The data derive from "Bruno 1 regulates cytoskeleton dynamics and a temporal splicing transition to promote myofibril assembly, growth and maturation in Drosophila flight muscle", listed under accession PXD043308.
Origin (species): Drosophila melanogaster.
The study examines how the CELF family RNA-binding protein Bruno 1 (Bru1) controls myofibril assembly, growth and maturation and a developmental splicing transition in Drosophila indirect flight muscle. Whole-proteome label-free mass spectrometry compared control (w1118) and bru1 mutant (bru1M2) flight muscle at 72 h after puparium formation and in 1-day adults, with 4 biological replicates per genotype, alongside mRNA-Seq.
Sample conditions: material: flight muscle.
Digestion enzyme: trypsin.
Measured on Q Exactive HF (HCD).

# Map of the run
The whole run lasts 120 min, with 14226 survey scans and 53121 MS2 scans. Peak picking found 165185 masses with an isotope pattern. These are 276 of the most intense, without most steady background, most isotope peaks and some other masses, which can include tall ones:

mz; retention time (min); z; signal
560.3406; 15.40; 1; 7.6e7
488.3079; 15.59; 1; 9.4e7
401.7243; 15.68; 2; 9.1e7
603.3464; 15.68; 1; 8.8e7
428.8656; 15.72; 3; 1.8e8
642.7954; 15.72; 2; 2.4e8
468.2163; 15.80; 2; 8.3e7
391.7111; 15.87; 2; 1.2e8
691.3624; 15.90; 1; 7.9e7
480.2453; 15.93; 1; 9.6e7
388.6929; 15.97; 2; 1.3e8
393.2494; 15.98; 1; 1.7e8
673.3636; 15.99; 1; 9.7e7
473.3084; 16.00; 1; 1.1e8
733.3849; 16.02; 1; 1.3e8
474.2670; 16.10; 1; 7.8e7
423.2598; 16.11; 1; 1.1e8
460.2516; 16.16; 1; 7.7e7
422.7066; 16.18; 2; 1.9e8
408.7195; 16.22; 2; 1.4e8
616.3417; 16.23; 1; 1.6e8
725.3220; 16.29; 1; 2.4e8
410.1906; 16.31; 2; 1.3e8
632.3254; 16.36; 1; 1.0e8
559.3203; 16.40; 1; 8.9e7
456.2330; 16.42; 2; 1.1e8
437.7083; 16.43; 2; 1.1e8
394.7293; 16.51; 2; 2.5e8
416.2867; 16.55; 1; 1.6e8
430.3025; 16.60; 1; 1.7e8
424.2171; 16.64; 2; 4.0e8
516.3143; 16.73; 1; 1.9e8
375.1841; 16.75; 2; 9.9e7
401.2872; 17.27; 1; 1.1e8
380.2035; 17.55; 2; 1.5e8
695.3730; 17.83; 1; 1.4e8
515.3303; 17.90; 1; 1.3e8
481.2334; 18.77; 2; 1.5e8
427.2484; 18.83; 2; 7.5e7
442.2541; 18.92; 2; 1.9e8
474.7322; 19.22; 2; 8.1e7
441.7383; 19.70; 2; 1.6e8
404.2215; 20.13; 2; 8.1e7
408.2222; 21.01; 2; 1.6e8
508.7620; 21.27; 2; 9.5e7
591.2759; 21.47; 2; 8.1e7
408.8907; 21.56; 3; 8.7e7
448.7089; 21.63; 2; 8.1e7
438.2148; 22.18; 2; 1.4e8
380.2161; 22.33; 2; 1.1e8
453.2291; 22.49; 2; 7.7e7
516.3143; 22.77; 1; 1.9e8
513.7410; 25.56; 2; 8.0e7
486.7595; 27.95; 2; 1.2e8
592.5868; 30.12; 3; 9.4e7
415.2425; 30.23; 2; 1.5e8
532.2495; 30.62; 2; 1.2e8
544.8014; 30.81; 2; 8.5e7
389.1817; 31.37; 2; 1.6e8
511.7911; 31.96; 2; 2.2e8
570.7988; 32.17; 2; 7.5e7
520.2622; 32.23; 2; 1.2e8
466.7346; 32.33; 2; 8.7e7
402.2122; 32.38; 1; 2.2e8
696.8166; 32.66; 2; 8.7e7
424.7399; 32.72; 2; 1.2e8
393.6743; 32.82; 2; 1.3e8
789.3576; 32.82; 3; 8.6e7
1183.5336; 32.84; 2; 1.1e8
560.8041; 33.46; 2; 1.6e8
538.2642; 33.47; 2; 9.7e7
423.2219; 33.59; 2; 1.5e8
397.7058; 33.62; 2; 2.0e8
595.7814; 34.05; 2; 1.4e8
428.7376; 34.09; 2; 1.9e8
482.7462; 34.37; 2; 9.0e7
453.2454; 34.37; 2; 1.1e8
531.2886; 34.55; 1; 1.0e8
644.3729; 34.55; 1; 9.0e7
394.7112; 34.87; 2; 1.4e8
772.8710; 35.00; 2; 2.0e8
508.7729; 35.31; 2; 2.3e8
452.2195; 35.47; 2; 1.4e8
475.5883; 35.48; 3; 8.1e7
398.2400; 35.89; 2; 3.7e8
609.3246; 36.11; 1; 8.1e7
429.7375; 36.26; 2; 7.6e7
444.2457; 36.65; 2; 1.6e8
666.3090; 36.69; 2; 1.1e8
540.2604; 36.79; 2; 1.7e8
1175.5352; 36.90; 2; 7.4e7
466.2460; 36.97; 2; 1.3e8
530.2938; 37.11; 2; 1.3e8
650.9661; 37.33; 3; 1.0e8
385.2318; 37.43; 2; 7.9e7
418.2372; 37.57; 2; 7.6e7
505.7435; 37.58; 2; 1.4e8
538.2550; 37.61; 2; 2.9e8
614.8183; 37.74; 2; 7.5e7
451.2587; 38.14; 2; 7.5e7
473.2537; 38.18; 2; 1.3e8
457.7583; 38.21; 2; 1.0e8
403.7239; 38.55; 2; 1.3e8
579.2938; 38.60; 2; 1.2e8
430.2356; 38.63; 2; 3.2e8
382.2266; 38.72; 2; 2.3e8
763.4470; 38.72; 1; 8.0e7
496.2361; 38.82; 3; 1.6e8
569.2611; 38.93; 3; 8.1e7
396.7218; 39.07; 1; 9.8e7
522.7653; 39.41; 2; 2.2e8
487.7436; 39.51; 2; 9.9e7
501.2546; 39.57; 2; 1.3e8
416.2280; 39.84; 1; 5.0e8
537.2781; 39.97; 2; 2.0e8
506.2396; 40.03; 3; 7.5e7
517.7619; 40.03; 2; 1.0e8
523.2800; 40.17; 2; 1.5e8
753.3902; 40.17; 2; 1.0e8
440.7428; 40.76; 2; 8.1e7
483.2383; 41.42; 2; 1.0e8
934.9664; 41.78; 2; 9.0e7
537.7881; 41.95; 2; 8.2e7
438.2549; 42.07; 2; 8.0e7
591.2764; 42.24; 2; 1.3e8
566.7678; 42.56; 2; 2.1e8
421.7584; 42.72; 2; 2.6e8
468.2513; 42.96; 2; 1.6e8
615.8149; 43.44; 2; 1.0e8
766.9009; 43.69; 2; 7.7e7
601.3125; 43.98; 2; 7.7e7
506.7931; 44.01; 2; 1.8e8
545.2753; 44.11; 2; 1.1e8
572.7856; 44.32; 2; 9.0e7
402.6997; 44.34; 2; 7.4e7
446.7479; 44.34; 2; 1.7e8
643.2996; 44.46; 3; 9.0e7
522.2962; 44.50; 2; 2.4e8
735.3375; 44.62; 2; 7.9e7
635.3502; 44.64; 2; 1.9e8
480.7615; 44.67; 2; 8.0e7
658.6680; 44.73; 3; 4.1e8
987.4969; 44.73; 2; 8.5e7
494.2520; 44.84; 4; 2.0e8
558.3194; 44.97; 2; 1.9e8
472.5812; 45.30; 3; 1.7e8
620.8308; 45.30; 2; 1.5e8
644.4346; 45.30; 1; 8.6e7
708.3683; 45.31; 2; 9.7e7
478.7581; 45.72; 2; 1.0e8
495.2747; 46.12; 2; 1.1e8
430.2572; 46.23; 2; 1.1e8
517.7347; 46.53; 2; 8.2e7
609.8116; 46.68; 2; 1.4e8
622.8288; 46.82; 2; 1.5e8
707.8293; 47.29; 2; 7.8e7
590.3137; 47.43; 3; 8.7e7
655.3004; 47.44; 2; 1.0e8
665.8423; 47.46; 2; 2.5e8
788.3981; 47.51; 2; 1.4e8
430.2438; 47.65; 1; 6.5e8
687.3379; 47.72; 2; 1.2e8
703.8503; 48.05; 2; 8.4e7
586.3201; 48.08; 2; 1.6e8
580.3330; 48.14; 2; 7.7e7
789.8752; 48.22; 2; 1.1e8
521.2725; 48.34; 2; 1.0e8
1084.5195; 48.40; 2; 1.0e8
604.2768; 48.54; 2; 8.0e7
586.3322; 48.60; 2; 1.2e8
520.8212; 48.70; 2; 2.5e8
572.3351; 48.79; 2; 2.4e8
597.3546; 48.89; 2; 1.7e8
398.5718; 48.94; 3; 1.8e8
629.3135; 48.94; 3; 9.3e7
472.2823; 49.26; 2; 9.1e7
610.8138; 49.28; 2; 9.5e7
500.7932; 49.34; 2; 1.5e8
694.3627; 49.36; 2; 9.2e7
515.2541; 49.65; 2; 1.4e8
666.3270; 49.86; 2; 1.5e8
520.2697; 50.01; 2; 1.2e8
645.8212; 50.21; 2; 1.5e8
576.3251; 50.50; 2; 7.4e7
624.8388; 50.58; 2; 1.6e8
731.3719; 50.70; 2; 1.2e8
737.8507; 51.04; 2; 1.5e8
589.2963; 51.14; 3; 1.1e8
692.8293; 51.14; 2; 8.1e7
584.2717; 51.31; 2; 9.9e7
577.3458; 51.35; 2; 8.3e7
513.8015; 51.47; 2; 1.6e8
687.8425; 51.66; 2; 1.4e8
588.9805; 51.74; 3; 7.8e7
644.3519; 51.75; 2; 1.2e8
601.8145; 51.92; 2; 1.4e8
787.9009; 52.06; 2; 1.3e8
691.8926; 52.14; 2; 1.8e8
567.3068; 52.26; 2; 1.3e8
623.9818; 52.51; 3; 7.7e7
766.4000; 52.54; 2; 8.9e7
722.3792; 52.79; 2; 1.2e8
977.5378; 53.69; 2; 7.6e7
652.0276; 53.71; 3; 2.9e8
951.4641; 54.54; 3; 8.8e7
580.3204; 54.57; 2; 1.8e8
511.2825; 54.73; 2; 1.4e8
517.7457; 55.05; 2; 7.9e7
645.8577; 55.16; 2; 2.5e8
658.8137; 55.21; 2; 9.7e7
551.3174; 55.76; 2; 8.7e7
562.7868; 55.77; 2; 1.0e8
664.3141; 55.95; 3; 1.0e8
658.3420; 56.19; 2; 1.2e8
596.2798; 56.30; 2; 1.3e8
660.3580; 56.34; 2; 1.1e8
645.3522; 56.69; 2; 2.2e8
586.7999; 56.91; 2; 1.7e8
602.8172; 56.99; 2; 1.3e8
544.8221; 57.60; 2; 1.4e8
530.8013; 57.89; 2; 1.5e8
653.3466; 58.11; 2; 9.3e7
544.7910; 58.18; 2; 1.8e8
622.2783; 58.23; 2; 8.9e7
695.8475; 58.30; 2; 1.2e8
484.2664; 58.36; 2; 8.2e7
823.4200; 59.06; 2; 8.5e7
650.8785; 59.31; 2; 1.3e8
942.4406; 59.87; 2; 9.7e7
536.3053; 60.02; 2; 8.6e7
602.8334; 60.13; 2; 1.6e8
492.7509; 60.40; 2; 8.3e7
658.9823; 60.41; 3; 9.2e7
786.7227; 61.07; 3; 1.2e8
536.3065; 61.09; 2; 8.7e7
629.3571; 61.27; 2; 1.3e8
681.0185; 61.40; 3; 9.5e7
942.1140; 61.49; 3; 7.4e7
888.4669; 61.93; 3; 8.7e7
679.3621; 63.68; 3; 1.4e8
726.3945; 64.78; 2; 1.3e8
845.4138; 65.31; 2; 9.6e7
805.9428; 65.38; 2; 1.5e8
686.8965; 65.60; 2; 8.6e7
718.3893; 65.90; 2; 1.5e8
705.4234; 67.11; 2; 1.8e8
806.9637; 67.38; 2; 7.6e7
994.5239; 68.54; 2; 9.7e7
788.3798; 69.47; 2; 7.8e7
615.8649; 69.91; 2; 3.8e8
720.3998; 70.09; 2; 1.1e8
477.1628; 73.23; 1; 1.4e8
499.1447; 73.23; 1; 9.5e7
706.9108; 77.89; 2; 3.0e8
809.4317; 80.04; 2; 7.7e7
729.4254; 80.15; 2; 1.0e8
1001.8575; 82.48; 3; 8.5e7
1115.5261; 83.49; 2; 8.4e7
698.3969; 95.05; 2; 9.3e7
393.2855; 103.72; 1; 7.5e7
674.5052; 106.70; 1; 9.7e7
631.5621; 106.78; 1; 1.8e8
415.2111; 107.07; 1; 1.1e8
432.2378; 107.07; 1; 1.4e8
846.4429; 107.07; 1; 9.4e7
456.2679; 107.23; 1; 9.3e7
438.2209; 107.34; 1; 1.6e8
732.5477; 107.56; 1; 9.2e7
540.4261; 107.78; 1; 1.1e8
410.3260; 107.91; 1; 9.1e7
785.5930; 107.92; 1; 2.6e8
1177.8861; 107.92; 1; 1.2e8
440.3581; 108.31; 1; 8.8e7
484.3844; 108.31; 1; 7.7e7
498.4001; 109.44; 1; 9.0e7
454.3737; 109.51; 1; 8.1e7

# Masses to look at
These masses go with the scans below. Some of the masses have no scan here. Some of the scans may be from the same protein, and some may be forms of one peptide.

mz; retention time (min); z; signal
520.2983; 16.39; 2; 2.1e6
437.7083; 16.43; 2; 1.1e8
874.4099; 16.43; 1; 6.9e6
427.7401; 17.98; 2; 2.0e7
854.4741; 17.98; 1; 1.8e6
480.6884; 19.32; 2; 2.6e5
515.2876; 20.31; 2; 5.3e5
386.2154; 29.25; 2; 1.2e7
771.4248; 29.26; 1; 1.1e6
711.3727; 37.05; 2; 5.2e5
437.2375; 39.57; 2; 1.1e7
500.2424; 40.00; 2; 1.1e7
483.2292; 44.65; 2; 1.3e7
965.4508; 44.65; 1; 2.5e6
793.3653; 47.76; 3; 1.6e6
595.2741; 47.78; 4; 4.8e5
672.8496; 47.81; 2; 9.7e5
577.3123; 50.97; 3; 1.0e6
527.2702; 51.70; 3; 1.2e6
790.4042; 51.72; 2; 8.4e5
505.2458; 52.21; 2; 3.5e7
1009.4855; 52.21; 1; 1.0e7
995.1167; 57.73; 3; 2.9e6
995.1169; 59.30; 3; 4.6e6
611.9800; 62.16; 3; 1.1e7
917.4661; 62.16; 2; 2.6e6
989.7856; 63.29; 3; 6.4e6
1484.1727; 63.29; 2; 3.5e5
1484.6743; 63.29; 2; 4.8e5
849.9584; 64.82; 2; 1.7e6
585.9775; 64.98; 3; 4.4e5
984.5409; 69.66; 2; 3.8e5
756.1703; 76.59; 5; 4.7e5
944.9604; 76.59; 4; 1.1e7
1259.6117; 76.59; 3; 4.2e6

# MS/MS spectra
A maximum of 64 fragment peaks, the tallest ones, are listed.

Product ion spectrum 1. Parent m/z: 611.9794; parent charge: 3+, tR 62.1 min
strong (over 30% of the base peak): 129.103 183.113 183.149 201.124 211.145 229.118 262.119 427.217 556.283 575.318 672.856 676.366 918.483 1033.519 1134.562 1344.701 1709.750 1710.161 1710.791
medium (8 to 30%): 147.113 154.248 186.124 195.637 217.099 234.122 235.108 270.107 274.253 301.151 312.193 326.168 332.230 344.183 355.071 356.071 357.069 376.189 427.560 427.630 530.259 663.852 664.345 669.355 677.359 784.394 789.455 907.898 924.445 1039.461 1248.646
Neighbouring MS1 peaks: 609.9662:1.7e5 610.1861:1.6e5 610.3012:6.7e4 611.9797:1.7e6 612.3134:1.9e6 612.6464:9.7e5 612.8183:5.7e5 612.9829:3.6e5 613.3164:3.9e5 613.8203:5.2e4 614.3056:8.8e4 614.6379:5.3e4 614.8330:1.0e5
Best match: LDFNPLTDELTGADGKK
Chance of being right: 99%
Runners-up: none found
Protein: Aconitate hydratase, mitochondrial (mAcon1, Q9VIE8)
Fragment assignments: 147.113 y1 | 332.230 y3 | 575.318 y6 | 676.366 y7 | 789.455 y8 | 918.483 y9 | 1033.519 y10 | 1134.562 y11 | 1344.701 y13 | 672.856 y13²⁺ | 229.118 b2 | 376.189 b3 | 129.103 y1-H2O | 663.852 y13-H2O²⁺ | 664.345 y13-NH3²⁺ | 784.394 b7-NH3 | 201.124 a2 | 183.149 internal PL-CO | 186.124 internal GK | 211.145 internal PL | 262.119 internal FN | 301.151 internal DGK | 312.193 internal PLT | 344.183 internal ELT | 427.217 internal PLTD

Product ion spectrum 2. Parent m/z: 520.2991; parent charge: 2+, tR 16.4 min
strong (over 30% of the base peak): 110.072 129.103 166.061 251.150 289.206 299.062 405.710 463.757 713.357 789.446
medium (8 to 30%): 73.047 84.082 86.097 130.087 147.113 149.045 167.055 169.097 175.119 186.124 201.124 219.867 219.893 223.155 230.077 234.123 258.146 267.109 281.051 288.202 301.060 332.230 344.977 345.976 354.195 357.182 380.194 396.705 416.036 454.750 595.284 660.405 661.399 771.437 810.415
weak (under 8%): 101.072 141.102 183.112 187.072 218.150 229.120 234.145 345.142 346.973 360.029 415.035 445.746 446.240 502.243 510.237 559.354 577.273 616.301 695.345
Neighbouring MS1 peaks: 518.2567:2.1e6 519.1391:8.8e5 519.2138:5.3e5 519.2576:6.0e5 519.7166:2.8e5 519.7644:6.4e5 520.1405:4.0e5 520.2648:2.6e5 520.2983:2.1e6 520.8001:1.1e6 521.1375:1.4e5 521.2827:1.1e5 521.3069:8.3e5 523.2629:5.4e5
Best match: IHETNLK(cam)K
Chance of being right: 90%
Runners-up: none found
Protein: Aconitate hydratase, mitochondrial (mAcon1, Q9VIE8)
Fragment assignments: 147.113 y1 | 332.230 y2 | 559.354 y4 | 660.405 y5 | 789.446 y6 | 463.757 y7²⁺ | 251.150 b2 | 380.194 b3 | 595.284 b5 | 129.103 y1-H2O | 130.087 y1-NH3 | 771.437 y6-H2O | 454.750 y7-H2O²⁺ | 577.273 b5-H2O | 223.155 a2 | 345.142 internal ETN | 84.082 immonium K-NH3 | 86.097 immonium L/I | 110.072 immonium H

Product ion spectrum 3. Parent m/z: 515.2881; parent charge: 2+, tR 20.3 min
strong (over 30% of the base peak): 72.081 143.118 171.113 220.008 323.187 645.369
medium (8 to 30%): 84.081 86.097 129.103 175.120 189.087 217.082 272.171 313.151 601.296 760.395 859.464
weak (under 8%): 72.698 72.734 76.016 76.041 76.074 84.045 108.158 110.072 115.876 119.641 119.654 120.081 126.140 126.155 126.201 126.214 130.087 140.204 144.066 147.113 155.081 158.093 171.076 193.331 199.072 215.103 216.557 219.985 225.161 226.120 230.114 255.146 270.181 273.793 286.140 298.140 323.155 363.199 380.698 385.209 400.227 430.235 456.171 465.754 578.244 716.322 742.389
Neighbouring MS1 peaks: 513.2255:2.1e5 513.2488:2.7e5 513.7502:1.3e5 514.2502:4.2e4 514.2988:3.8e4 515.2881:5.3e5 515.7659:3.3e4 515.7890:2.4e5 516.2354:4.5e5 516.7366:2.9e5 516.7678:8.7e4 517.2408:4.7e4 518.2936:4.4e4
Best match: VAVDPK(cam)STR
Chance of being right: 75%
Runners-up: none found
Protein: Aconitate hydratase, mitochondrial (mAcon1, Q9VIE8), if the peptide is right
Fragment assignments: 175.120 y1 | 363.199 y3 | 645.369 y5 | 323.187 y5²⁺ | 760.395 y6 | 380.698 y6²⁺ | 859.464 y7 | 430.235 y7²⁺ | 465.754 y8²⁺ | 171.113 b2 | 270.181 b3 | 385.209 b4 | 158.093 y1-NH3 | 742.389 y6-H2O | 143.118 a2 | 171.076 internal ST-H2O | 189.087 internal ST | 215.103 internal VD | 286.140 internal AVD | 72.081 immonium V

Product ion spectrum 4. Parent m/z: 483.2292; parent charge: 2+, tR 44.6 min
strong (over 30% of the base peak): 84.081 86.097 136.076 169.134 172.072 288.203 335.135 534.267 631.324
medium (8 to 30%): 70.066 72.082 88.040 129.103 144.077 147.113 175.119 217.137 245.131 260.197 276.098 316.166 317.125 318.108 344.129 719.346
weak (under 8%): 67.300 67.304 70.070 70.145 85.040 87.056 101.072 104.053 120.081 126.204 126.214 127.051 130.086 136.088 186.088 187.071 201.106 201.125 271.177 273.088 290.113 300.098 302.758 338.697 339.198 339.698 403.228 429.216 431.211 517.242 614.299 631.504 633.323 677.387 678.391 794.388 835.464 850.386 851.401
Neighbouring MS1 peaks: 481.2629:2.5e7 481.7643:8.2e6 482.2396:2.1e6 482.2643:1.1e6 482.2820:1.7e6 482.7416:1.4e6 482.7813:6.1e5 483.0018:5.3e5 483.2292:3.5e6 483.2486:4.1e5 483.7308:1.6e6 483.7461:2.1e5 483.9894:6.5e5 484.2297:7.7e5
Best match: NGYPMDIR
Chance of being right: 99%
Runners-up: none found
Protein: Aconitate hydratase, mitochondrial (mAcon1, Q9VIE8)
Fragment assignments: 175.119 y1 | 288.203 y2 | 403.228 y3 | 534.267 y4 | 631.324 y5 | 316.166 y5²⁺ | 794.388 y6 | 851.401 y7 | 172.072 b2 | 335.135 b3 | 271.177 y2-NH3 | 517.242 y4-NH3 | 614.299 y5-NH3 | 317.125 b3-H2O | 318.108 b3-NH3 | 87.056 a1 | 144.077 a2 | 344.129 internal PMD | 70.066 immonium P | 86.097 immonium L/I | 88.040 immonium D | 104.053 immonium M | 136.076 immonium Y

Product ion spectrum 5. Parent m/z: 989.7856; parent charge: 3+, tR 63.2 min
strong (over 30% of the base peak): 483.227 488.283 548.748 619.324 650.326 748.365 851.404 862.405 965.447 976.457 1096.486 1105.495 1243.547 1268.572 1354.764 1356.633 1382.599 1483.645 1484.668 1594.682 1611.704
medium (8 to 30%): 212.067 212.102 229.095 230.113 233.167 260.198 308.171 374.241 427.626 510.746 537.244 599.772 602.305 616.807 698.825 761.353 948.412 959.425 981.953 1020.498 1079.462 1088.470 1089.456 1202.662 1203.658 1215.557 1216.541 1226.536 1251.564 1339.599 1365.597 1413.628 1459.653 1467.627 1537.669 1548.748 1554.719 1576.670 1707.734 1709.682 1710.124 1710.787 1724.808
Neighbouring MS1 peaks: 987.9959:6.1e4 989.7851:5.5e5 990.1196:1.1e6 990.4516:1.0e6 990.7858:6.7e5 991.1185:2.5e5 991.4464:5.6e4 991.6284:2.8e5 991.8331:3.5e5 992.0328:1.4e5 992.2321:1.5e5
Best match: GHLDNISNNMFIGATNYENNEMNNIK
Chance of being right: 99%
Runners-up: none found
Protein: Aconitate hydratase, mitochondrial (mAcon1, Q9VIE8)
Fragment assignments: 260.198 y2 | 374.241 y3 | 488.283 y4 | 619.324 y5 | 748.365 y6 | 862.405 y7 | 976.457 y8 | 1105.495 y9 | 1268.572 y10 | 1382.599 y11 | 1483.645 y12 | 1611.704 y14 | 1724.808 y15 | 308.171 b3 | 212.102 b4²⁺ | 537.244 b5 | 650.326 b6 | 851.404 b8 | 965.447 b9 | 483.227 b9²⁺ | 1096.486 b10 | 548.748 b10²⁺ | 1243.547 b11 | 1356.633 b12 | 602.305 y5-NH3 | 959.425 y8-NH3 | 1088.470 y9-NH3 | 1365.597 y11-NH3 | 1537.669 y13-NH3 | 1594.682 y14-NH3 | 948.412 b9-NH3 | 1079.462 b10-NH3 | 1226.536 b11-NH3 | 1339.599 b12-NH3 | 698.825 b13-NH3²⁺ | 1215.557 a11 | 229.095 internal NN | 230.113 internal GAT

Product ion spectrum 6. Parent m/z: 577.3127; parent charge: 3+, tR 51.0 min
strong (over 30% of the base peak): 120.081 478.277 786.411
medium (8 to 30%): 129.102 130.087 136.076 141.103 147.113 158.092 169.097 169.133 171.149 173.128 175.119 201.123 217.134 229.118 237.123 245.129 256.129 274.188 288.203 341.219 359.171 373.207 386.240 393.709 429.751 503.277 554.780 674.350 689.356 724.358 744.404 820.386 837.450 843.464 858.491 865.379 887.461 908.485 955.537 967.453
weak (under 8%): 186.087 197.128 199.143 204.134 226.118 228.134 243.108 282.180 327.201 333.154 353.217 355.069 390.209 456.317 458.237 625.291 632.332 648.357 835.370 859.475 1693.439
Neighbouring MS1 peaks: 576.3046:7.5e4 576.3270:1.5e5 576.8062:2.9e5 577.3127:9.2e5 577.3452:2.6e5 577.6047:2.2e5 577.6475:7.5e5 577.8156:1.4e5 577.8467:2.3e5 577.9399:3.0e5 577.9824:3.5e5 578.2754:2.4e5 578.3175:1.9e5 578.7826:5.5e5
Best match: SK(cam)IPFNVTPGSEQIR
Chance of being right: 40%
Runners-up: (cam)-SKIPFNVTPGSEQIR (35%)
Protein: Aconitate hydratase, mitochondrial (mAcon1, Q9VIE8), if the peptide is right
Fragment assignments, taking the likeliest candidate: 175.119 y1 | 288.203 y2 | 632.332 y5 | 689.356 y6 | 786.411 y7 | 393.709 y7²⁺ | 887.461 y8 | 386.240 b3 | 744.404 b6 | 843.464 b7 | 158.092 y1-NH3 | 256.129 b2-NH3 | 359.171 internal PFN | 458.237 internal PFNV | 120.081 immonium F

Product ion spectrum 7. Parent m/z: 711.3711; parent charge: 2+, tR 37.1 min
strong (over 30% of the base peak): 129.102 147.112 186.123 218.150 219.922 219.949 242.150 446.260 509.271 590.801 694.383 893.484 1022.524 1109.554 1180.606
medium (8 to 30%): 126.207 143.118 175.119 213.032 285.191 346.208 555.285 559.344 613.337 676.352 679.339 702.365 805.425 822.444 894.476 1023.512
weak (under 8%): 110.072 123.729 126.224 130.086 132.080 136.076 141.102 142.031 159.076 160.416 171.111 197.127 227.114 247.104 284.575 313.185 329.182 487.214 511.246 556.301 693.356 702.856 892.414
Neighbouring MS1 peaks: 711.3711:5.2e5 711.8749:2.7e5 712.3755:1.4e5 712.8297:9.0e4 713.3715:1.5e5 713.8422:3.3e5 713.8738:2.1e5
Best match: AGIASEAQK(cam)YQAK
Chance of being right: 90%
Runners-up: none found
Protein: Aconitate hydratase, mitochondrial (mAcon1, Q9VIE8)
Fragment assignments: 147.112 y1 | 218.150 y2 | 346.208 y3 | 509.271 y4 | 694.383 y5 | 822.444 y6 | 893.484 y7 | 1022.524 y8 | 1109.554 y9 | 555.285 y9²⁺ | 590.801 y10²⁺ | 242.150 b3 | 313.185 b4 | 129.102 y1-H2O | 130.086 y1-NH3 | 329.182 y3-NH3 | 805.425 y6-NH3 | 511.246 b6-H2O | 285.191 a4 | 702.365 parent-H2O²⁺ | 702.856 parent-NH3²⁺ | 143.118 internal GI-CO | 159.076 internal AS | 171.111 internal GI | 136.076 immonium Y

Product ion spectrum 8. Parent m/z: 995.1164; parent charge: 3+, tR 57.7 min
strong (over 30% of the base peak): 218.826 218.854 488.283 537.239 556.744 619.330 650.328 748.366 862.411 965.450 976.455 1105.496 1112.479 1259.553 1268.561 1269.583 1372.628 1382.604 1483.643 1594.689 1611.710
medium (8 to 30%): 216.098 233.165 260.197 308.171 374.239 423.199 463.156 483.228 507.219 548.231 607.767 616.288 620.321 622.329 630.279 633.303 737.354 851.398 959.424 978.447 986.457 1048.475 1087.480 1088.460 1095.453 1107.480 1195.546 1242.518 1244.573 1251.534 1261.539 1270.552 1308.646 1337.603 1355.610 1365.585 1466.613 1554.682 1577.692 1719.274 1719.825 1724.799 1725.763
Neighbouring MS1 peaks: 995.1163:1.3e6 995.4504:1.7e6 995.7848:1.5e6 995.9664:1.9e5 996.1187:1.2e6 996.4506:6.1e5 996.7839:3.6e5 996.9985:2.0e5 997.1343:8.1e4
Relative to scan 5, the neutral mass is about 15.99 Da heavier. Shared peaks include that scan's y7, y8, y9, y10, y11, y12, y14 and y15. Moved by the same mass, divided by the ion's charge: scan 5's b10 to 1112.479, b10²⁺ to 556.744, b11 to 1259.553, b12 to 1372.628.
Best match: GHLDNISNNM(ox)FIGATNYENNEMNNIK
Chance of being right: 99%
Runners-up: none found
Protein: Aconitate hydratase, mitochondrial (mAcon1, Q9VIE8)
Fragment assignments: 260.197 y2 | 374.239 y3 | 488.283 y4 | 619.330 y5 | 748.366 y6 | 862.411 y7 | 976.455 y8 | 1105.496 y9 | 1268.561 y10 | 1382.604 y11 | 1483.643 y12 | 1554.682 y13 | 1611.710 y14 | 1724.799 y15 | 308.171 b3 | 423.199 b4 | 537.239 b5 | 650.328 b6 | 737.354 b7 | 851.398 b8 | 965.450 b9 | 483.228 b9²⁺ | 1112.479 b10 | 556.744 b10²⁺ | 1259.553 b11 | 630.279 b11²⁺ | 1372.628 b12 | 959.424 y8-NH3 | 1087.480 y9-H2O | 1088.460 y9-NH3 | 1251.534 y10-NH3 | 1365.585 y11-NH3 | 1466.613 y12-NH3 | 1594.689 y14-NH3 | 633.303 b6-NH3 | 1095.453 b10-NH3 | 548.231 b10-NH3²⁺ | 1195.546 b11-CH4SO | 1242.518 b11-NH3 | 1355.610 b12-NH3 | 622.329 a6 | 216.098 internal TN

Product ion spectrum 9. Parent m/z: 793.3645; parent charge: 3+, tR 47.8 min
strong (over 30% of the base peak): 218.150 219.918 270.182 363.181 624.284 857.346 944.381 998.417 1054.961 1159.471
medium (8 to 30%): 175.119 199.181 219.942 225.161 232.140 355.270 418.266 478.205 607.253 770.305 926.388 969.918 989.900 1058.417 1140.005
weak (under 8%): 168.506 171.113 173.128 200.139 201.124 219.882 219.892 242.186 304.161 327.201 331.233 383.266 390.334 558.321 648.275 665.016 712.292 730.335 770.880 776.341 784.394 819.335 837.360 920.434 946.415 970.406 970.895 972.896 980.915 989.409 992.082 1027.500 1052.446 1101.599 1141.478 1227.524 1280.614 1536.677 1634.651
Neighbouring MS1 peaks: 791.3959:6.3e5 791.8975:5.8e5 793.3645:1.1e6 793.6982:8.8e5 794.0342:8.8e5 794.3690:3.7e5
Best match: VGLIGSCTNSSYEDM(ox)GRCASIAK
Chance of being right: 90%
Runners-up: none found
Protein: Aconitate hydratase, mitochondrial (mAcon1, Q9VIE8)
Fragment assignments: 218.150 y2 | 331.233 y3 | 418.266 y4 | 926.388 y17²⁺ | 998.417 y19²⁺ | 1054.961 y20²⁺ | 1140.005 y22²⁺ | 270.182 b3 | 383.266 b4 | 980.915 b19²⁺ | 200.139 y2-H2O | 201.124 y2-NH3 | 989.409 y19-H2O²⁺ | 989.900 y19-NH3²⁺ | 242.186 a3 | 355.270 a4

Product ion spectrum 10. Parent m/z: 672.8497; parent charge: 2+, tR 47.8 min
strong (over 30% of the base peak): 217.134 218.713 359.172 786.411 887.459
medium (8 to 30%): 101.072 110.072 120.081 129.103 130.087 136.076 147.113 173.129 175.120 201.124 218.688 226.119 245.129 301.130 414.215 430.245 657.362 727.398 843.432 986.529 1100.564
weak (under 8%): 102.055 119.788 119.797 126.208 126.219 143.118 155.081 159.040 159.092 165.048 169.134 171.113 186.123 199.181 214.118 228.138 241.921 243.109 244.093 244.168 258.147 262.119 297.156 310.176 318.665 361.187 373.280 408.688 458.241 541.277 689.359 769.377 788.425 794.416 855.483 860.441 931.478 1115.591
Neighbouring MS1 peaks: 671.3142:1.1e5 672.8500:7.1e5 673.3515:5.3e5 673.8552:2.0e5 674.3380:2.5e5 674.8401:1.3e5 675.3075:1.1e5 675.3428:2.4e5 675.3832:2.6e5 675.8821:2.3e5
Best match: PFNVTPGSEQIR
Chance of being right: 99%
Runners-up: none found
Protein: Aconitate hydratase, mitochondrial (mAcon1, Q9VIE8)
Fragment assignments: 175.120 y1 | 689.359 y6 | 786.411 y7 | 887.459 y8 | 986.529 y9 | 1100.564 y10 | 245.129 b2 | 359.172 b3 | 458.241 b4 | 541.277 b5-H2O | 217.134 a2 | 430.245 a4 | 155.081 internal PG | 173.129 internal VT-CO | 186.123 internal NV-CO | 201.124 internal VT | 214.118 internal NV | 262.119 internal FN | 361.187 internal FNV | 101.072 immonium Q | 102.055 immonium E | 120.081 immonium F

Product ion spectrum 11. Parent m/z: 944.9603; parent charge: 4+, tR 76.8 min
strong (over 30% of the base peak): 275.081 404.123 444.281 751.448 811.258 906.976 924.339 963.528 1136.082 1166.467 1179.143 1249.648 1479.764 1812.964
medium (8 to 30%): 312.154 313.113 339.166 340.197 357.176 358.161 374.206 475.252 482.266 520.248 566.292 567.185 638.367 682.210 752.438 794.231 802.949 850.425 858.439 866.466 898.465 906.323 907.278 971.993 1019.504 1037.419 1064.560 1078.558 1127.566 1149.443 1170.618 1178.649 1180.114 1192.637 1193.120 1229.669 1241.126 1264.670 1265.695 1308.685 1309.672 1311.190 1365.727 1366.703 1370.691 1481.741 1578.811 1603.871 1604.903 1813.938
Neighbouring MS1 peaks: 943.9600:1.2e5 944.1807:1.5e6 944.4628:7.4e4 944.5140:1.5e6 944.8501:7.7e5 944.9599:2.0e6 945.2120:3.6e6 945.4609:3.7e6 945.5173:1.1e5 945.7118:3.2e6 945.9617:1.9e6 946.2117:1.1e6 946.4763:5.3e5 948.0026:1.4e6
Best match: NC(cam)EYDELIEINLDTLEPHVNGPFTPDLGHPISK
Chance of being right: 99%
Runners-up: none found
Protein: Aconitate hydratase, mitochondrial (mAcon1, Q9VIE8)
Fragment assignments: 444.281 y4 | 638.367 y6 | 751.448 y7 | 866.466 y8 | 963.528 y9 | 482.266 y9²⁺ | 1064.560 y10 | 1308.685 y12 | 1365.727 y13 | 1479.764 y14 | 1578.811 y15 | 858.439 y16²⁺ | 1812.964 y17 | 906.976 y17²⁺ | 1078.558 y20²⁺ | 1136.082 y21²⁺ | 1192.637 y22²⁺ | 1249.648 y23²⁺ | 1370.691 y25²⁺ | 275.081 b2 | 404.123 b3 | 567.185 b4 | 682.210 b5 | 811.258 b6 | 924.339 b7 | 1037.419 b8 | 1166.467 b9 | 898.465 y17-NH3²⁺ | 1019.504 y19-NH3²⁺ | 1127.566 y21-NH3²⁺ | 1241.126 y23-NH3²⁺ | 794.231 b6-NH3 | 906.323 b7-H2O | 1149.443 b9-NH3 | 339.166 internal EIN-H2O | 357.176 internal EIN | 358.161 internal DEL | 520.248 internal PDLGH

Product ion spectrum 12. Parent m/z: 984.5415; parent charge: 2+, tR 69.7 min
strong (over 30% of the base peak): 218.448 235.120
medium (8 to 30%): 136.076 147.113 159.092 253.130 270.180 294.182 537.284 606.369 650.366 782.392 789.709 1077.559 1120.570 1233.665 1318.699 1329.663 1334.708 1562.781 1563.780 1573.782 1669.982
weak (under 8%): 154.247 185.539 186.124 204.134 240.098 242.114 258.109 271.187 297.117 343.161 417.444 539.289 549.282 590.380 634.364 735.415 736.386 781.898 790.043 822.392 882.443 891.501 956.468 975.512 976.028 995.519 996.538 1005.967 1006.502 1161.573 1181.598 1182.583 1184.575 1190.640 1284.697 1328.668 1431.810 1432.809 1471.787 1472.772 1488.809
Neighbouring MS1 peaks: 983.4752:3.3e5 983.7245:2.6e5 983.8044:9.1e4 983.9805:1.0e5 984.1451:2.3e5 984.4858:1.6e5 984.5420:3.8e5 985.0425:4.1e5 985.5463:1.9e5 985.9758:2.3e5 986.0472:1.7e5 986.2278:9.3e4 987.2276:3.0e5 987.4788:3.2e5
Best match: IK(fo)LNHTLNDLQIGWFK
Chance of being right: 75%
Runners-up: (fo)-IKLNHTLNDLQIGWFK (10%)
Protein: Aconitate hydratase, mitochondrial (mAcon1, Q9VIE8)
Fragment assignments, taking the likeliest candidate: 147.113 y1 | 294.182 y2 | 537.284 y4 | 650.366 y5 | 891.501 y7 | 1120.570 y9 | 1233.665 y10 | 1334.708 y11 | 1471.787 y12 | 736.386 y12²⁺ | 270.180 b2 | 634.364 b5 | 735.415 b6 | 1077.559 b9 | 539.289 b9²⁺ | 1190.640 b10 | 1318.699 b11 | 1431.810 b12 | 1488.809 b13 | 606.369 a5 | 976.028 parent-NH3²⁺ | 343.161 internal LND | 159.092 immonium W | 1432.809 b12 M+1

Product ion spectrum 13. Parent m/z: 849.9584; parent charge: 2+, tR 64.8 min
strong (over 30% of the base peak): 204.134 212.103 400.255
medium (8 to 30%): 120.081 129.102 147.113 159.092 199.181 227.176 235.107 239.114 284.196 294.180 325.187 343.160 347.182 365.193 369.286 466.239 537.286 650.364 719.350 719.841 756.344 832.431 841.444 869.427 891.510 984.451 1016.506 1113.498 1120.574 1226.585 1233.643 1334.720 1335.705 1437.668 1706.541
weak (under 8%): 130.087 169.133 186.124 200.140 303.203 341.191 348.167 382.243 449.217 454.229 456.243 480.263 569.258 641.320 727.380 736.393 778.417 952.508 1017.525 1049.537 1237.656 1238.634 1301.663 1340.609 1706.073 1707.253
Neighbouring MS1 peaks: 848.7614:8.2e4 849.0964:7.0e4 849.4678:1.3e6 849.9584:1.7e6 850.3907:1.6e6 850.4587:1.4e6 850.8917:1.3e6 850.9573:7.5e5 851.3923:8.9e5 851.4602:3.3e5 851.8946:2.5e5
Best match: LNHTLNDLQIGWFK
Chance of being right: 90%
Runners-up: none found
Protein: Aconitate hydratase, mitochondrial (mAcon1, Q9VIE8)
Fragment assignments: 147.113 y1 | 294.180 y2 | 480.263 y3 | 537.286 y4 | 650.364 y5 | 778.417 y6 | 891.510 y7 | 1120.574 y9 | 1233.643 y10 | 1334.720 y11 | 736.393 y12²⁺ | 365.193 b3 | 466.239 b4 | 1049.537 b9 | 129.102 y1-H2O | 130.087 y1-NH3 | 727.380 y12-H2O²⁺ | 347.182 b3-H2O | 348.167 b3-NH3 | 449.217 b4-NH3 | 200.140 a2 | 841.444 parent-NH3²⁺ | 343.160 internal LND | 456.243 internal LNDL | 120.081 immonium F | 159.092 immonium W

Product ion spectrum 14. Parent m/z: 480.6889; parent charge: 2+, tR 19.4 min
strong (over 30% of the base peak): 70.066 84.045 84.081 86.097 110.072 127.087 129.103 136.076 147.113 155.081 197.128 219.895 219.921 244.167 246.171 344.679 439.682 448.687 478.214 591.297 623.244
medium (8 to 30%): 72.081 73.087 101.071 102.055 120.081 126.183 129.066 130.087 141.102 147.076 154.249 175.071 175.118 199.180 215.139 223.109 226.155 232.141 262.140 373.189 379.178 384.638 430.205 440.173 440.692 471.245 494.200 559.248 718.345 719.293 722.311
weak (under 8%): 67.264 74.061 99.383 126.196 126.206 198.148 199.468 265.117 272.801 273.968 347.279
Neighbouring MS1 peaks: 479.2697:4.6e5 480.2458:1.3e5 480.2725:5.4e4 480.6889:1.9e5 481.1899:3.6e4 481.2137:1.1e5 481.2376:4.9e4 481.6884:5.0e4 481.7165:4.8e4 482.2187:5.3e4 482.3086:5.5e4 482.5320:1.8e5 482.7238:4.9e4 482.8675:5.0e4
Best match: SSYEDM(ox)GR
Chance of being right: 85%
Runners-up: none found
Protein: Aconitate hydratase, mitochondrial (mAcon1, Q9VIE8)
Fragment assignments: 175.118 y1 | 232.141 y2 | 379.178 y3 | 494.200 y4 | 623.244 y5 | 175.071 b2 | 430.205 y4-CH4SO | 559.248 y5-CH4SO | 722.311 y6-CH4SO | 147.076 a2 | 448.687 parent-CH4SO²⁺ | 84.045 immonium E-H2O | 102.055 immonium E | 136.076 immonium Y

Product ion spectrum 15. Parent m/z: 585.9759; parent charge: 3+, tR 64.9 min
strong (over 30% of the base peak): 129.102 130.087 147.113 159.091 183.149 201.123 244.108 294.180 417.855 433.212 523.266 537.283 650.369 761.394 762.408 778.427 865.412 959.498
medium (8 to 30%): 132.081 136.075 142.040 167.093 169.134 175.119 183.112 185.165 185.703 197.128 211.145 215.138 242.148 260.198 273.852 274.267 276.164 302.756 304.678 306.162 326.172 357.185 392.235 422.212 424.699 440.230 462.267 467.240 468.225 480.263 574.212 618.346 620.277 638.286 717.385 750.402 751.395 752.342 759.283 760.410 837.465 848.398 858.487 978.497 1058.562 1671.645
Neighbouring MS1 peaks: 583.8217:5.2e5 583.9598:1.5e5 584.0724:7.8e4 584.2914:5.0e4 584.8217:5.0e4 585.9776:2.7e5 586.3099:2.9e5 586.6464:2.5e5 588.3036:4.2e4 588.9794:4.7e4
Against scan 13, the neutral mass is about 57.00 Da heavier. Recurring here: scan 13's y1, y2, y3, y4, y5 and y6.
Best match: LNH(cam)TLNDLQIGWFK
Chance of being right: 55%
Runners-up: (cam)-LNHTLNDLQIGWFK (20%)
Protein: Aconitate hydratase, mitochondrial (mAcon1, Q9VIE8), if the peptide is right
Fragment assignments, taking the likeliest candidate: 147.113 y1 | 294.180 y2 | 480.263 y3 | 537.283 y4 | 650.369 y5 | 778.427 y6 | 422.212 b3 | 523.266 b4 | 750.402 b6 | 865.412 b7 | 433.212 b7²⁺ | 978.497 b8 | 129.102 y1-H2O | 130.087 y1-NH3 | 761.394 y6-NH3 | 618.346 b5-H2O | 848.398 b7-NH3 | 424.699 b7-NH3²⁺ | 197.128 internal TL-H2O | 215.138 internal TL | 242.148 internal LQ | 244.108 internal GW | 159.091 immonium W

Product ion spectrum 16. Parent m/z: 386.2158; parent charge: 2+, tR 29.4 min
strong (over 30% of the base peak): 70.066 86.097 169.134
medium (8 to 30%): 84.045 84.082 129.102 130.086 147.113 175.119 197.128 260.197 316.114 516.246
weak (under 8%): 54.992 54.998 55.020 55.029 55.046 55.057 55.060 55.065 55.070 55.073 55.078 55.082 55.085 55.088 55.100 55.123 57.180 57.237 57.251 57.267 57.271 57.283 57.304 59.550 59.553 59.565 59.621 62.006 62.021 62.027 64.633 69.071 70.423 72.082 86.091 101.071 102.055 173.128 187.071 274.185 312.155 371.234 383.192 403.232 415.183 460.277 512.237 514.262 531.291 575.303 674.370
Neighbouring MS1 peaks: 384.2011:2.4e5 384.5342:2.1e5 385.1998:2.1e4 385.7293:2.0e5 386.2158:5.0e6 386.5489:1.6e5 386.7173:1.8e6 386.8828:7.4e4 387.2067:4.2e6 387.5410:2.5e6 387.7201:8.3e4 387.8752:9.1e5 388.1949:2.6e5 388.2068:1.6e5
Best match: PVDAEIK
Chance of being right: 99%
Runners-up: none found
Protein: Aconitate hydratase, mitochondrial (mAcon1, Q9VIE8)
Fragment assignments: 147.113 y1 | 260.197 y2 | 460.277 y4 | 575.303 y5 | 674.370 y6 | 197.128 b2 | 312.155 b3 | 383.192 b4 | 512.237 b5 | 129.102 y1-H2O | 130.086 y1-NH3 | 169.134 a2 | 187.071 internal DA | 316.114 internal DAE | 415.183 internal VDAE | 70.066 immonium P | 72.082 immonium V | 84.045 immonium E-H2O | 84.082 immonium K-NH3 | 86.097 immonium L/I | 102.055 immonium E

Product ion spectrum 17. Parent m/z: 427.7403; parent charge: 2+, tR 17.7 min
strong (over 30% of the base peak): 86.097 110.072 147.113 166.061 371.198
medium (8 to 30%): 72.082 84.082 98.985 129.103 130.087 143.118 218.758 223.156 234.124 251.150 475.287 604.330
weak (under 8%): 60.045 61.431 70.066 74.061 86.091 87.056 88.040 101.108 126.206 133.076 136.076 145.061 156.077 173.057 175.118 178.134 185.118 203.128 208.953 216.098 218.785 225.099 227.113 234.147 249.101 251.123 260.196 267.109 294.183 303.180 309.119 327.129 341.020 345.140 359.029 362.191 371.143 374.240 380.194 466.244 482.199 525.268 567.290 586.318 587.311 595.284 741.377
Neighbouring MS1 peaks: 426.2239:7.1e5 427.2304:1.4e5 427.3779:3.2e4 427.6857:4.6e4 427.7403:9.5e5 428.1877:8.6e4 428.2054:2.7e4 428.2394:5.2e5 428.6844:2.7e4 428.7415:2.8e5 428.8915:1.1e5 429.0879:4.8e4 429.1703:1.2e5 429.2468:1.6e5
Compared with scan 2, this peptide measures about 185.12 Da lighter. The peaks in common include scan 2's b2, b3, b5 and y1. Shifted by that mass, divided by the ion's charge: that scan's y4 to 374.240 (y3 here), y5 to 475.287 (y4 here), y6 to 604.330 (y5 here), y7²⁺ to 371.198 (y6²⁺ here).
Best match: IHETNLK
Chance of being right: 99%
Runners-up: none found
Protein: Aconitate hydratase, mitochondrial (mAcon1, Q9VIE8)
Fragment assignments: 147.113 y1 | 260.196 y2 | 374.240 y3 | 475.287 y4 | 604.330 y5 | 371.198 y6²⁺ | 251.150 b2 | 380.194 b3 | 595.284 b5 | 129.103 y1-H2O | 130.087 y1-NH3 | 586.318 y5-H2O | 362.191 y6-H2O²⁺ | 223.156 a2 | 567.290 a5 | 216.098 internal TN | 267.109 internal HE | 327.129 internal ETN-H2O | 345.140 internal ETN | 482.199 internal HETN | 74.061 immonium T | 84.082 immonium K-NH3 | 86.097 immonium L/I | 87.056 immonium N | 101.108 immonium K | 110.072 immonium H

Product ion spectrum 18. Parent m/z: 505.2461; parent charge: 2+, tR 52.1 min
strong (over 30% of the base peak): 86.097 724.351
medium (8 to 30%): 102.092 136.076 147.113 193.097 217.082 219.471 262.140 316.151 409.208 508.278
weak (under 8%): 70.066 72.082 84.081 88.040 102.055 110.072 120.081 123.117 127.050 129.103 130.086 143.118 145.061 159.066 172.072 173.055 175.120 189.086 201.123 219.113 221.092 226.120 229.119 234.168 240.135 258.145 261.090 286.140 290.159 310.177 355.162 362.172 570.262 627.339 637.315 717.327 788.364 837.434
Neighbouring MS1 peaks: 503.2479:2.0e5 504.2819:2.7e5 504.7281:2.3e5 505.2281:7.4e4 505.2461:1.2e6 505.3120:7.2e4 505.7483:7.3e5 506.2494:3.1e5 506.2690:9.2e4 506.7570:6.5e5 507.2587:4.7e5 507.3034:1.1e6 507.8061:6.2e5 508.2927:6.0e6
Best match: DGISEVFDK
Chance of being right: 99%
Runners-up: none found
Protein: Aconitate hydratase, mitochondrial (mAcon1, Q9VIE8)
Fragment assignments: 147.113 y1 | 262.140 y2 | 409.208 y3 | 508.278 y4 | 637.315 y5 | 724.351 y6 | 837.434 y7 | 173.055 b2 | 286.140 b3 | 129.103 y1-H2O | 130.086 y1-NH3 | 355.162 b4-H2O | 88.040 a1 | 145.061 a2 | 258.145 a3 | 189.086 internal SE-CO | 201.123 internal IS | 217.082 internal SE | 229.119 internal EV | 316.151 internal SEV | 362.172 internal VFD | 72.082 immonium V | 84.081 immonium K-NH3 | 86.097 immonium L/I | 102.055 immonium E | 120.081 immonium F

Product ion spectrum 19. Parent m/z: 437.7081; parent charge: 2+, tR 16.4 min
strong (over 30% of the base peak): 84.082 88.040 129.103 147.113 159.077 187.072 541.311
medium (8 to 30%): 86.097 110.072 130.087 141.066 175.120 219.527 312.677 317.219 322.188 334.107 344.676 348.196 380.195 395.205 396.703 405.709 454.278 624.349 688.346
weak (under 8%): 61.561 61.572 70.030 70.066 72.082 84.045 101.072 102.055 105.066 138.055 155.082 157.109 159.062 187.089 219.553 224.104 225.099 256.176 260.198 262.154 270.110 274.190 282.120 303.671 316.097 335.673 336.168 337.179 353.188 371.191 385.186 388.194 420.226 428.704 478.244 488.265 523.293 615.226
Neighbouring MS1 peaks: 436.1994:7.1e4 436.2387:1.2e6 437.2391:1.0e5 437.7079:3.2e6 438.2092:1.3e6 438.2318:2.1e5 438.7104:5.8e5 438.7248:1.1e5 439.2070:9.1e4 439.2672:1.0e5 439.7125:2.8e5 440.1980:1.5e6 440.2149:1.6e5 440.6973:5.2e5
Best match: DAM(ox)SHGLK
Chance of being right: 99%
Runners-up: none found
Protein: Aconitate hydratase, mitochondrial (mAcon1, Q9VIE8)
Fragment assignments: 147.113 y1 | 260.198 y2 | 317.219 y3 | 454.278 y4 | 541.311 y5 | 688.346 y6 | 344.676 y6²⁺ | 380.195 y7²⁺ | 187.072 b2 | 334.107 b3 | 615.226 b6 | 129.103 y1-H2O | 130.087 y1-NH3 | 262.154 y5-H2O²⁺ | 624.349 y6-CH4SO | 312.677 y6-CH4SO²⁺ | 335.673 y6-H2O²⁺ | 348.196 y7-CH4SO²⁺ | 371.191 y7-H2O²⁺ | 270.110 b3-CH4SO | 316.097 b3-H2O | 88.040 a1 | 159.077 a2 | 405.709 parent-CH4SO²⁺ | 428.704 parent-H2O²⁺ | 225.099 internal SH | 282.120 internal SHG | 395.205 internal SHGL | 84.082 immonium K-NH3 | 86.097 immonium L/I | 110.072 immonium H

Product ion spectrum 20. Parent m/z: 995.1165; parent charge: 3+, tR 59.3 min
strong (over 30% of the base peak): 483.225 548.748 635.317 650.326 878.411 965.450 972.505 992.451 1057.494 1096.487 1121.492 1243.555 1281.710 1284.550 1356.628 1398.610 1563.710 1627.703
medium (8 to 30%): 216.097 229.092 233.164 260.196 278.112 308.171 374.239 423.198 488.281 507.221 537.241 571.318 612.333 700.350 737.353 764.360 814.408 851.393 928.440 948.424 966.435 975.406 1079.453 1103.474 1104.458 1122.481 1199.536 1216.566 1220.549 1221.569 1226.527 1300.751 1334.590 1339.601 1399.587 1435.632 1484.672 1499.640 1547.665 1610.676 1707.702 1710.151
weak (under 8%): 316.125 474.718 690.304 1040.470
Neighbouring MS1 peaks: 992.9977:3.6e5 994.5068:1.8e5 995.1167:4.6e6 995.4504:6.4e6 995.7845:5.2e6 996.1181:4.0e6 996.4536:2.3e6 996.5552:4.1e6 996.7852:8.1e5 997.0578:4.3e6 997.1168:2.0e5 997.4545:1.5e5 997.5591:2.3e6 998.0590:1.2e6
Same precursor as scan 8, but 2 min later. A modification may sit on another residue here, which would move the fragments between the two sites. Shared peaks include scan 8's b6, b7, b8, b9, b9²⁺, y2, y3 and y4.
Best match: GHLDNISNNMFIGATNYENNEM(ox)NNIK
Chance of being right: 99%
Runners-up: none found
Protein: Aconitate hydratase, mitochondrial (mAcon1, Q9VIE8)
Fragment assignments: 260.196 y2 | 374.239 y3 | 488.281 y4 | 635.317 y5 | 764.360 y6 | 878.411 y7 | 992.451 y8 | 1121.492 y9 | 1284.550 y10 | 1398.610 y11 | 1499.640 y12 | 1627.703 y14 | 308.171 b3 | 423.198 b4 | 537.241 b5 | 650.326 b6 | 737.353 b7 | 851.393 b8 | 965.450 b9 | 483.225 b9²⁺ | 1096.487 b10 | 548.748 b10²⁺ | 1243.555 b11 | 1356.628 b12 | 1484.672 b14 | 571.318 y5-CH4SO | 814.408 y7-CH4SO | 975.406 y8-NH3 | 1057.494 y9-CH4SO | 1103.474 y9-H2O | 1104.458 y9-NH3 | 1220.549 y10-CH4SO | 1334.590 y11-CH4SO | 1563.710 y14-CH4SO | 1610.676 y14-NH3 | 948.424 b9-NH3 | 474.718 b9-NH3²⁺ | 1079.453 b10-NH3 | 1226.527 b11-NH3 | 1339.601 b12-NH3 | 216.097 internal TN | 229.092 internal NN | 278.112 internal NY | 316.125 internal SNN

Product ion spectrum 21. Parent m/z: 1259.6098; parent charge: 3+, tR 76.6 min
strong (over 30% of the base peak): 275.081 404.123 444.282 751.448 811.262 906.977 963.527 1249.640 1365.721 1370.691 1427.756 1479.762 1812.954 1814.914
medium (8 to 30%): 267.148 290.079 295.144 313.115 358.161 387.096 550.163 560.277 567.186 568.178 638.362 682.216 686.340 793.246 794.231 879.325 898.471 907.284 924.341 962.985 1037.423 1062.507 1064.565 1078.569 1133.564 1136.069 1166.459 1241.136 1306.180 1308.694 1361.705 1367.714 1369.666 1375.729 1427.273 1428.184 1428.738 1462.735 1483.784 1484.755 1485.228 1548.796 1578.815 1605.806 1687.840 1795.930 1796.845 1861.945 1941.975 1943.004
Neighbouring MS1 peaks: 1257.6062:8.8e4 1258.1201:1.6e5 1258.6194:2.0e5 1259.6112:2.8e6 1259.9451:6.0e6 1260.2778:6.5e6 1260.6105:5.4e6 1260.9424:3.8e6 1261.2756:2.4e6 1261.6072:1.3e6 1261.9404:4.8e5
Same neutral mass as scan 11, at another charge and at about the same time. Shared peaks include scan 11's y14, y15, y17, y17²⁺, y20²⁺, y21²⁺, y23²⁺ and y25²⁺.
Best match: NC(cam)EYDELIEINLDTLEPHVNGPFTPDLGHPISK
Chance of being right: 99%
Runners-up: none found
Protein: Aconitate hydratase, mitochondrial (mAcon1, Q9VIE8)
Fragment assignments: 444.282 y4 | 638.362 y6 | 751.448 y7 | 963.527 y9 | 1064.565 y10 | 1308.694 y12 | 1365.721 y13 | 1479.762 y14 | 1578.815 y15 | 1812.954 y17 | 906.977 y17²⁺ | 1941.975 y18 | 1078.569 y20²⁺ | 1136.069 y21²⁺ | 1249.640 y23²⁺ | 1306.180 y24²⁺ | 1370.691 y25²⁺ | 1483.784 y27²⁺ | 1605.806 y29²⁺ | 275.081 b2 | 404.123 b3 | 567.186 b4 | 682.216 b5 | 811.262 b6 | 924.341 b7 | 1037.423 b8 | 1166.459 b9 | 1462.735 y14-NH3 | 1795.930 y17-NH3 | 898.471 y17-NH3²⁺ | 962.985 y18-NH3²⁺ | 1241.136 y23-NH3²⁺ | 1361.705 y25-H2O²⁺ | 387.096 b3-NH3 | 550.163 b4-NH3 | 793.246 b6-H2O | 794.231 b6-NH3 | 290.079 internal C(cam)E | 358.161 internal DEL

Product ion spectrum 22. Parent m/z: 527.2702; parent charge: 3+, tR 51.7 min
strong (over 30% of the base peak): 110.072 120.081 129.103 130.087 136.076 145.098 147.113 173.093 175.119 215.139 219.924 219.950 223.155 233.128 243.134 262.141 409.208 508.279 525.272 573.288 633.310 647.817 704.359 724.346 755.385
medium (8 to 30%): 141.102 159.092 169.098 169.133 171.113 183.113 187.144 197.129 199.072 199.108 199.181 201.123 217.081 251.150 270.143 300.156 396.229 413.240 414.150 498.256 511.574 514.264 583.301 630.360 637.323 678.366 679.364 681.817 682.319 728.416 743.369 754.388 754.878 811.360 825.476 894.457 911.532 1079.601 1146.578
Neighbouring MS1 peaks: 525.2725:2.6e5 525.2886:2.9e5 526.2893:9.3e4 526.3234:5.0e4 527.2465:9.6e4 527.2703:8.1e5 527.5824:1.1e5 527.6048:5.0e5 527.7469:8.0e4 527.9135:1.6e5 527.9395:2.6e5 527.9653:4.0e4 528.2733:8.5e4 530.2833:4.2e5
Against scan 18, the neutral mass is about 570.31 Da heavier. Recurring here: that scan's y1, y2, y3, y4, y5 and y6. Shifted by that mass: that scan's b2 to 743.369 (b7 here).
Best match: ATIERDGISEVFDK
Chance of being right: 99%
Runners-up: none found
Protein: Aconitate hydratase, mitochondrial (mAcon1, Q9VIE8)
Fragment assignments: 147.113 y1 | 262.141 y2 | 409.208 y3 | 508.279 y4 | 637.323 y5 | 724.346 y6 | 894.457 y8 | 583.301 y10²⁺ | 647.817 y11²⁺ | 704.359 y12²⁺ | 754.878 y13²⁺ | 173.093 b2 | 743.369 b7 | 129.103 y1-H2O | 130.087 y1-NH3 | 145.098 a2 | 514.264 internal IERD | 120.081 immonium F | 755.385 y13²⁺ M+1

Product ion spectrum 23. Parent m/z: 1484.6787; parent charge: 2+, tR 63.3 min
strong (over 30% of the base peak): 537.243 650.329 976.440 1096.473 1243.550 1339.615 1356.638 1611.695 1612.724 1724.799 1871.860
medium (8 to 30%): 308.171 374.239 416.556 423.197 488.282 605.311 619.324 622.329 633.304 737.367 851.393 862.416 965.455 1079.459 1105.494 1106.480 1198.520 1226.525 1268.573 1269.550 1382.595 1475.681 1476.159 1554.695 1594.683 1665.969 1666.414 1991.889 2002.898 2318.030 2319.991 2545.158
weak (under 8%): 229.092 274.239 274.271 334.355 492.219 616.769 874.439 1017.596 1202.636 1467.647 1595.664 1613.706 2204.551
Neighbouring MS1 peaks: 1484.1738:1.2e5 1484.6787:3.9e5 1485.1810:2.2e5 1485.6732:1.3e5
Best match: GHLDNISNNMFIGATNYENNEMNNIK selected as M+1
Chance of being right: 99%
Runners-up: none found
Protein: Aconitate hydratase, mitochondrial (mAcon1, Q9VIE8)
Fragment assignments: 374.239 y3 | 488.282 y4 | 619.324 y5 | 862.416 y7 | 976.440 y8 | 1105.494 y9 | 1268.573 y10 | 1382.595 y11 | 1554.695 y13 | 1611.695 y14 | 1724.799 y15 | 1871.860 y16 | 2002.898 y17 | 2318.030 y20 | 2545.158 y22 | 308.171 b3 | 423.197 b4 | 537.243 b5 | 650.329 b6 | 737.367 b7 | 851.393 b8 | 965.455 b9 | 1096.473 b10 | 1243.550 b11 | 1356.638 b12 | 1991.889 b18 | 1594.683 y14-NH3 | 633.304 b6-NH3 | 1079.459 b10-NH3 | 1226.525 b11-NH3 | 1339.615 b12-NH3 | 1467.647 b14-NH3 | 622.329 a6 | 1475.681 parent-NH3²⁺ | 229.092 internal NN

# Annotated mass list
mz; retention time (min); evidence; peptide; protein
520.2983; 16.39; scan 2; IHETNLK(cam)K; mAcon1
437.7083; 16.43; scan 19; DAM(ox)SHGLK; mAcon1
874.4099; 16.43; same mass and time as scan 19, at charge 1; DAM(ox)SHGLK; mAcon1
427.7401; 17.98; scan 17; IHETNLK; mAcon1
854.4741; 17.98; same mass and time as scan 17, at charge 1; IHETNLK; mAcon1
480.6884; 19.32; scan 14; SSYEDM(ox)GR; mAcon1
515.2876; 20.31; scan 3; VAVDPK(cam)STR (uncertain); mAcon1, if the peptide is right
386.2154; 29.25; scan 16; PVDAEIK; mAcon1
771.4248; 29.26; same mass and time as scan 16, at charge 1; PVDAEIK; mAcon1
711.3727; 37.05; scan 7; AGIASEAQK(cam)YQAK; mAcon1
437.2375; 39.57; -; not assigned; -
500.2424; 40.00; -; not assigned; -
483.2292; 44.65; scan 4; NGYPMDIR; mAcon1
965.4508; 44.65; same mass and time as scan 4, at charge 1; NGYPMDIR; mAcon1
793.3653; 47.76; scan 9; VGLIGSCTNSSYEDM(ox)GRCASIAK; mAcon1
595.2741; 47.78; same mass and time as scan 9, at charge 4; VGLIGSCTNSSYEDM(ox)GRCASIAK; mAcon1
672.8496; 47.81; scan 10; PFNVTPGSEQIR; mAcon1
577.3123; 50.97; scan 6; SK(cam)IPFNVTPGSEQIR (only a guess); mAcon1, if the peptide is right
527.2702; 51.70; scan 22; ATIERDGISEVFDK; mAcon1
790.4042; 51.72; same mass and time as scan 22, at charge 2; ATIERDGISEVFDK; mAcon1
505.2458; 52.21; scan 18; DGISEVFDK; mAcon1
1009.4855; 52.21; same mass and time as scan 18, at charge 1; DGISEVFDK; mAcon1
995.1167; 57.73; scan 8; GHLDNISNNM(ox)FIGATNYENNEMNNIK; mAcon1
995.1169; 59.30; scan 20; GHLDNISNNMFIGATNYENNEM(ox)NNIK; mAcon1
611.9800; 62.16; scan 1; LDFNPLTDELTGADGKK; mAcon1
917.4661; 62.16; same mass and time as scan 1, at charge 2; LDFNPLTDELTGADGKK; mAcon1
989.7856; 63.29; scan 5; GHLDNISNNMFIGATNYENNEMNNIK; mAcon1
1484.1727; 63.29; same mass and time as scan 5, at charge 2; GHLDNISNNMFIGATNYENNEMNNIK; mAcon1
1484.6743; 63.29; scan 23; GHLDNISNNMFIGATNYENNEMNNIK selected as M+1; mAcon1
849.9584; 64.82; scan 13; LNHTLNDLQIGWFK; mAcon1
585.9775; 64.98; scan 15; LNH(cam)TLNDLQIGWFK (uncertain); mAcon1, if the peptide is right
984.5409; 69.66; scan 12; IK(fo)LNHTLNDLQIGWFK (site uncertain); mAcon1
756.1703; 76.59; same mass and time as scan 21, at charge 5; NC(cam)EYDELIEINLDTLEPHVNGPFTPDLGHPISK; mAcon1
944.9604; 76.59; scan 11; NC(cam)EYDELIEINLDTLEPHVNGPFTPDLGHPISK; mAcon1
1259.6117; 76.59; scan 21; NC(cam)EYDELIEINLDTLEPHVNGPFTPDLGHPISK; mAcon1

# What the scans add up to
- Scans 1, 2, 4, 5, 7, 8, 9, 10, 11, 12, 13, 14, 16, 17, 18, 19, 20, 21, 22 and 23: 16 peptides of Aconitate hydratase, mitochondrial (mAcon1, Q9VIE8). These scans cover residues 320-332, 339-371, 379-417, 421-446, 513-529, 616-641, 702-709, 745-751 and 759-774 of its 787 residues. Scans 3, 6 and 15 may belong here too.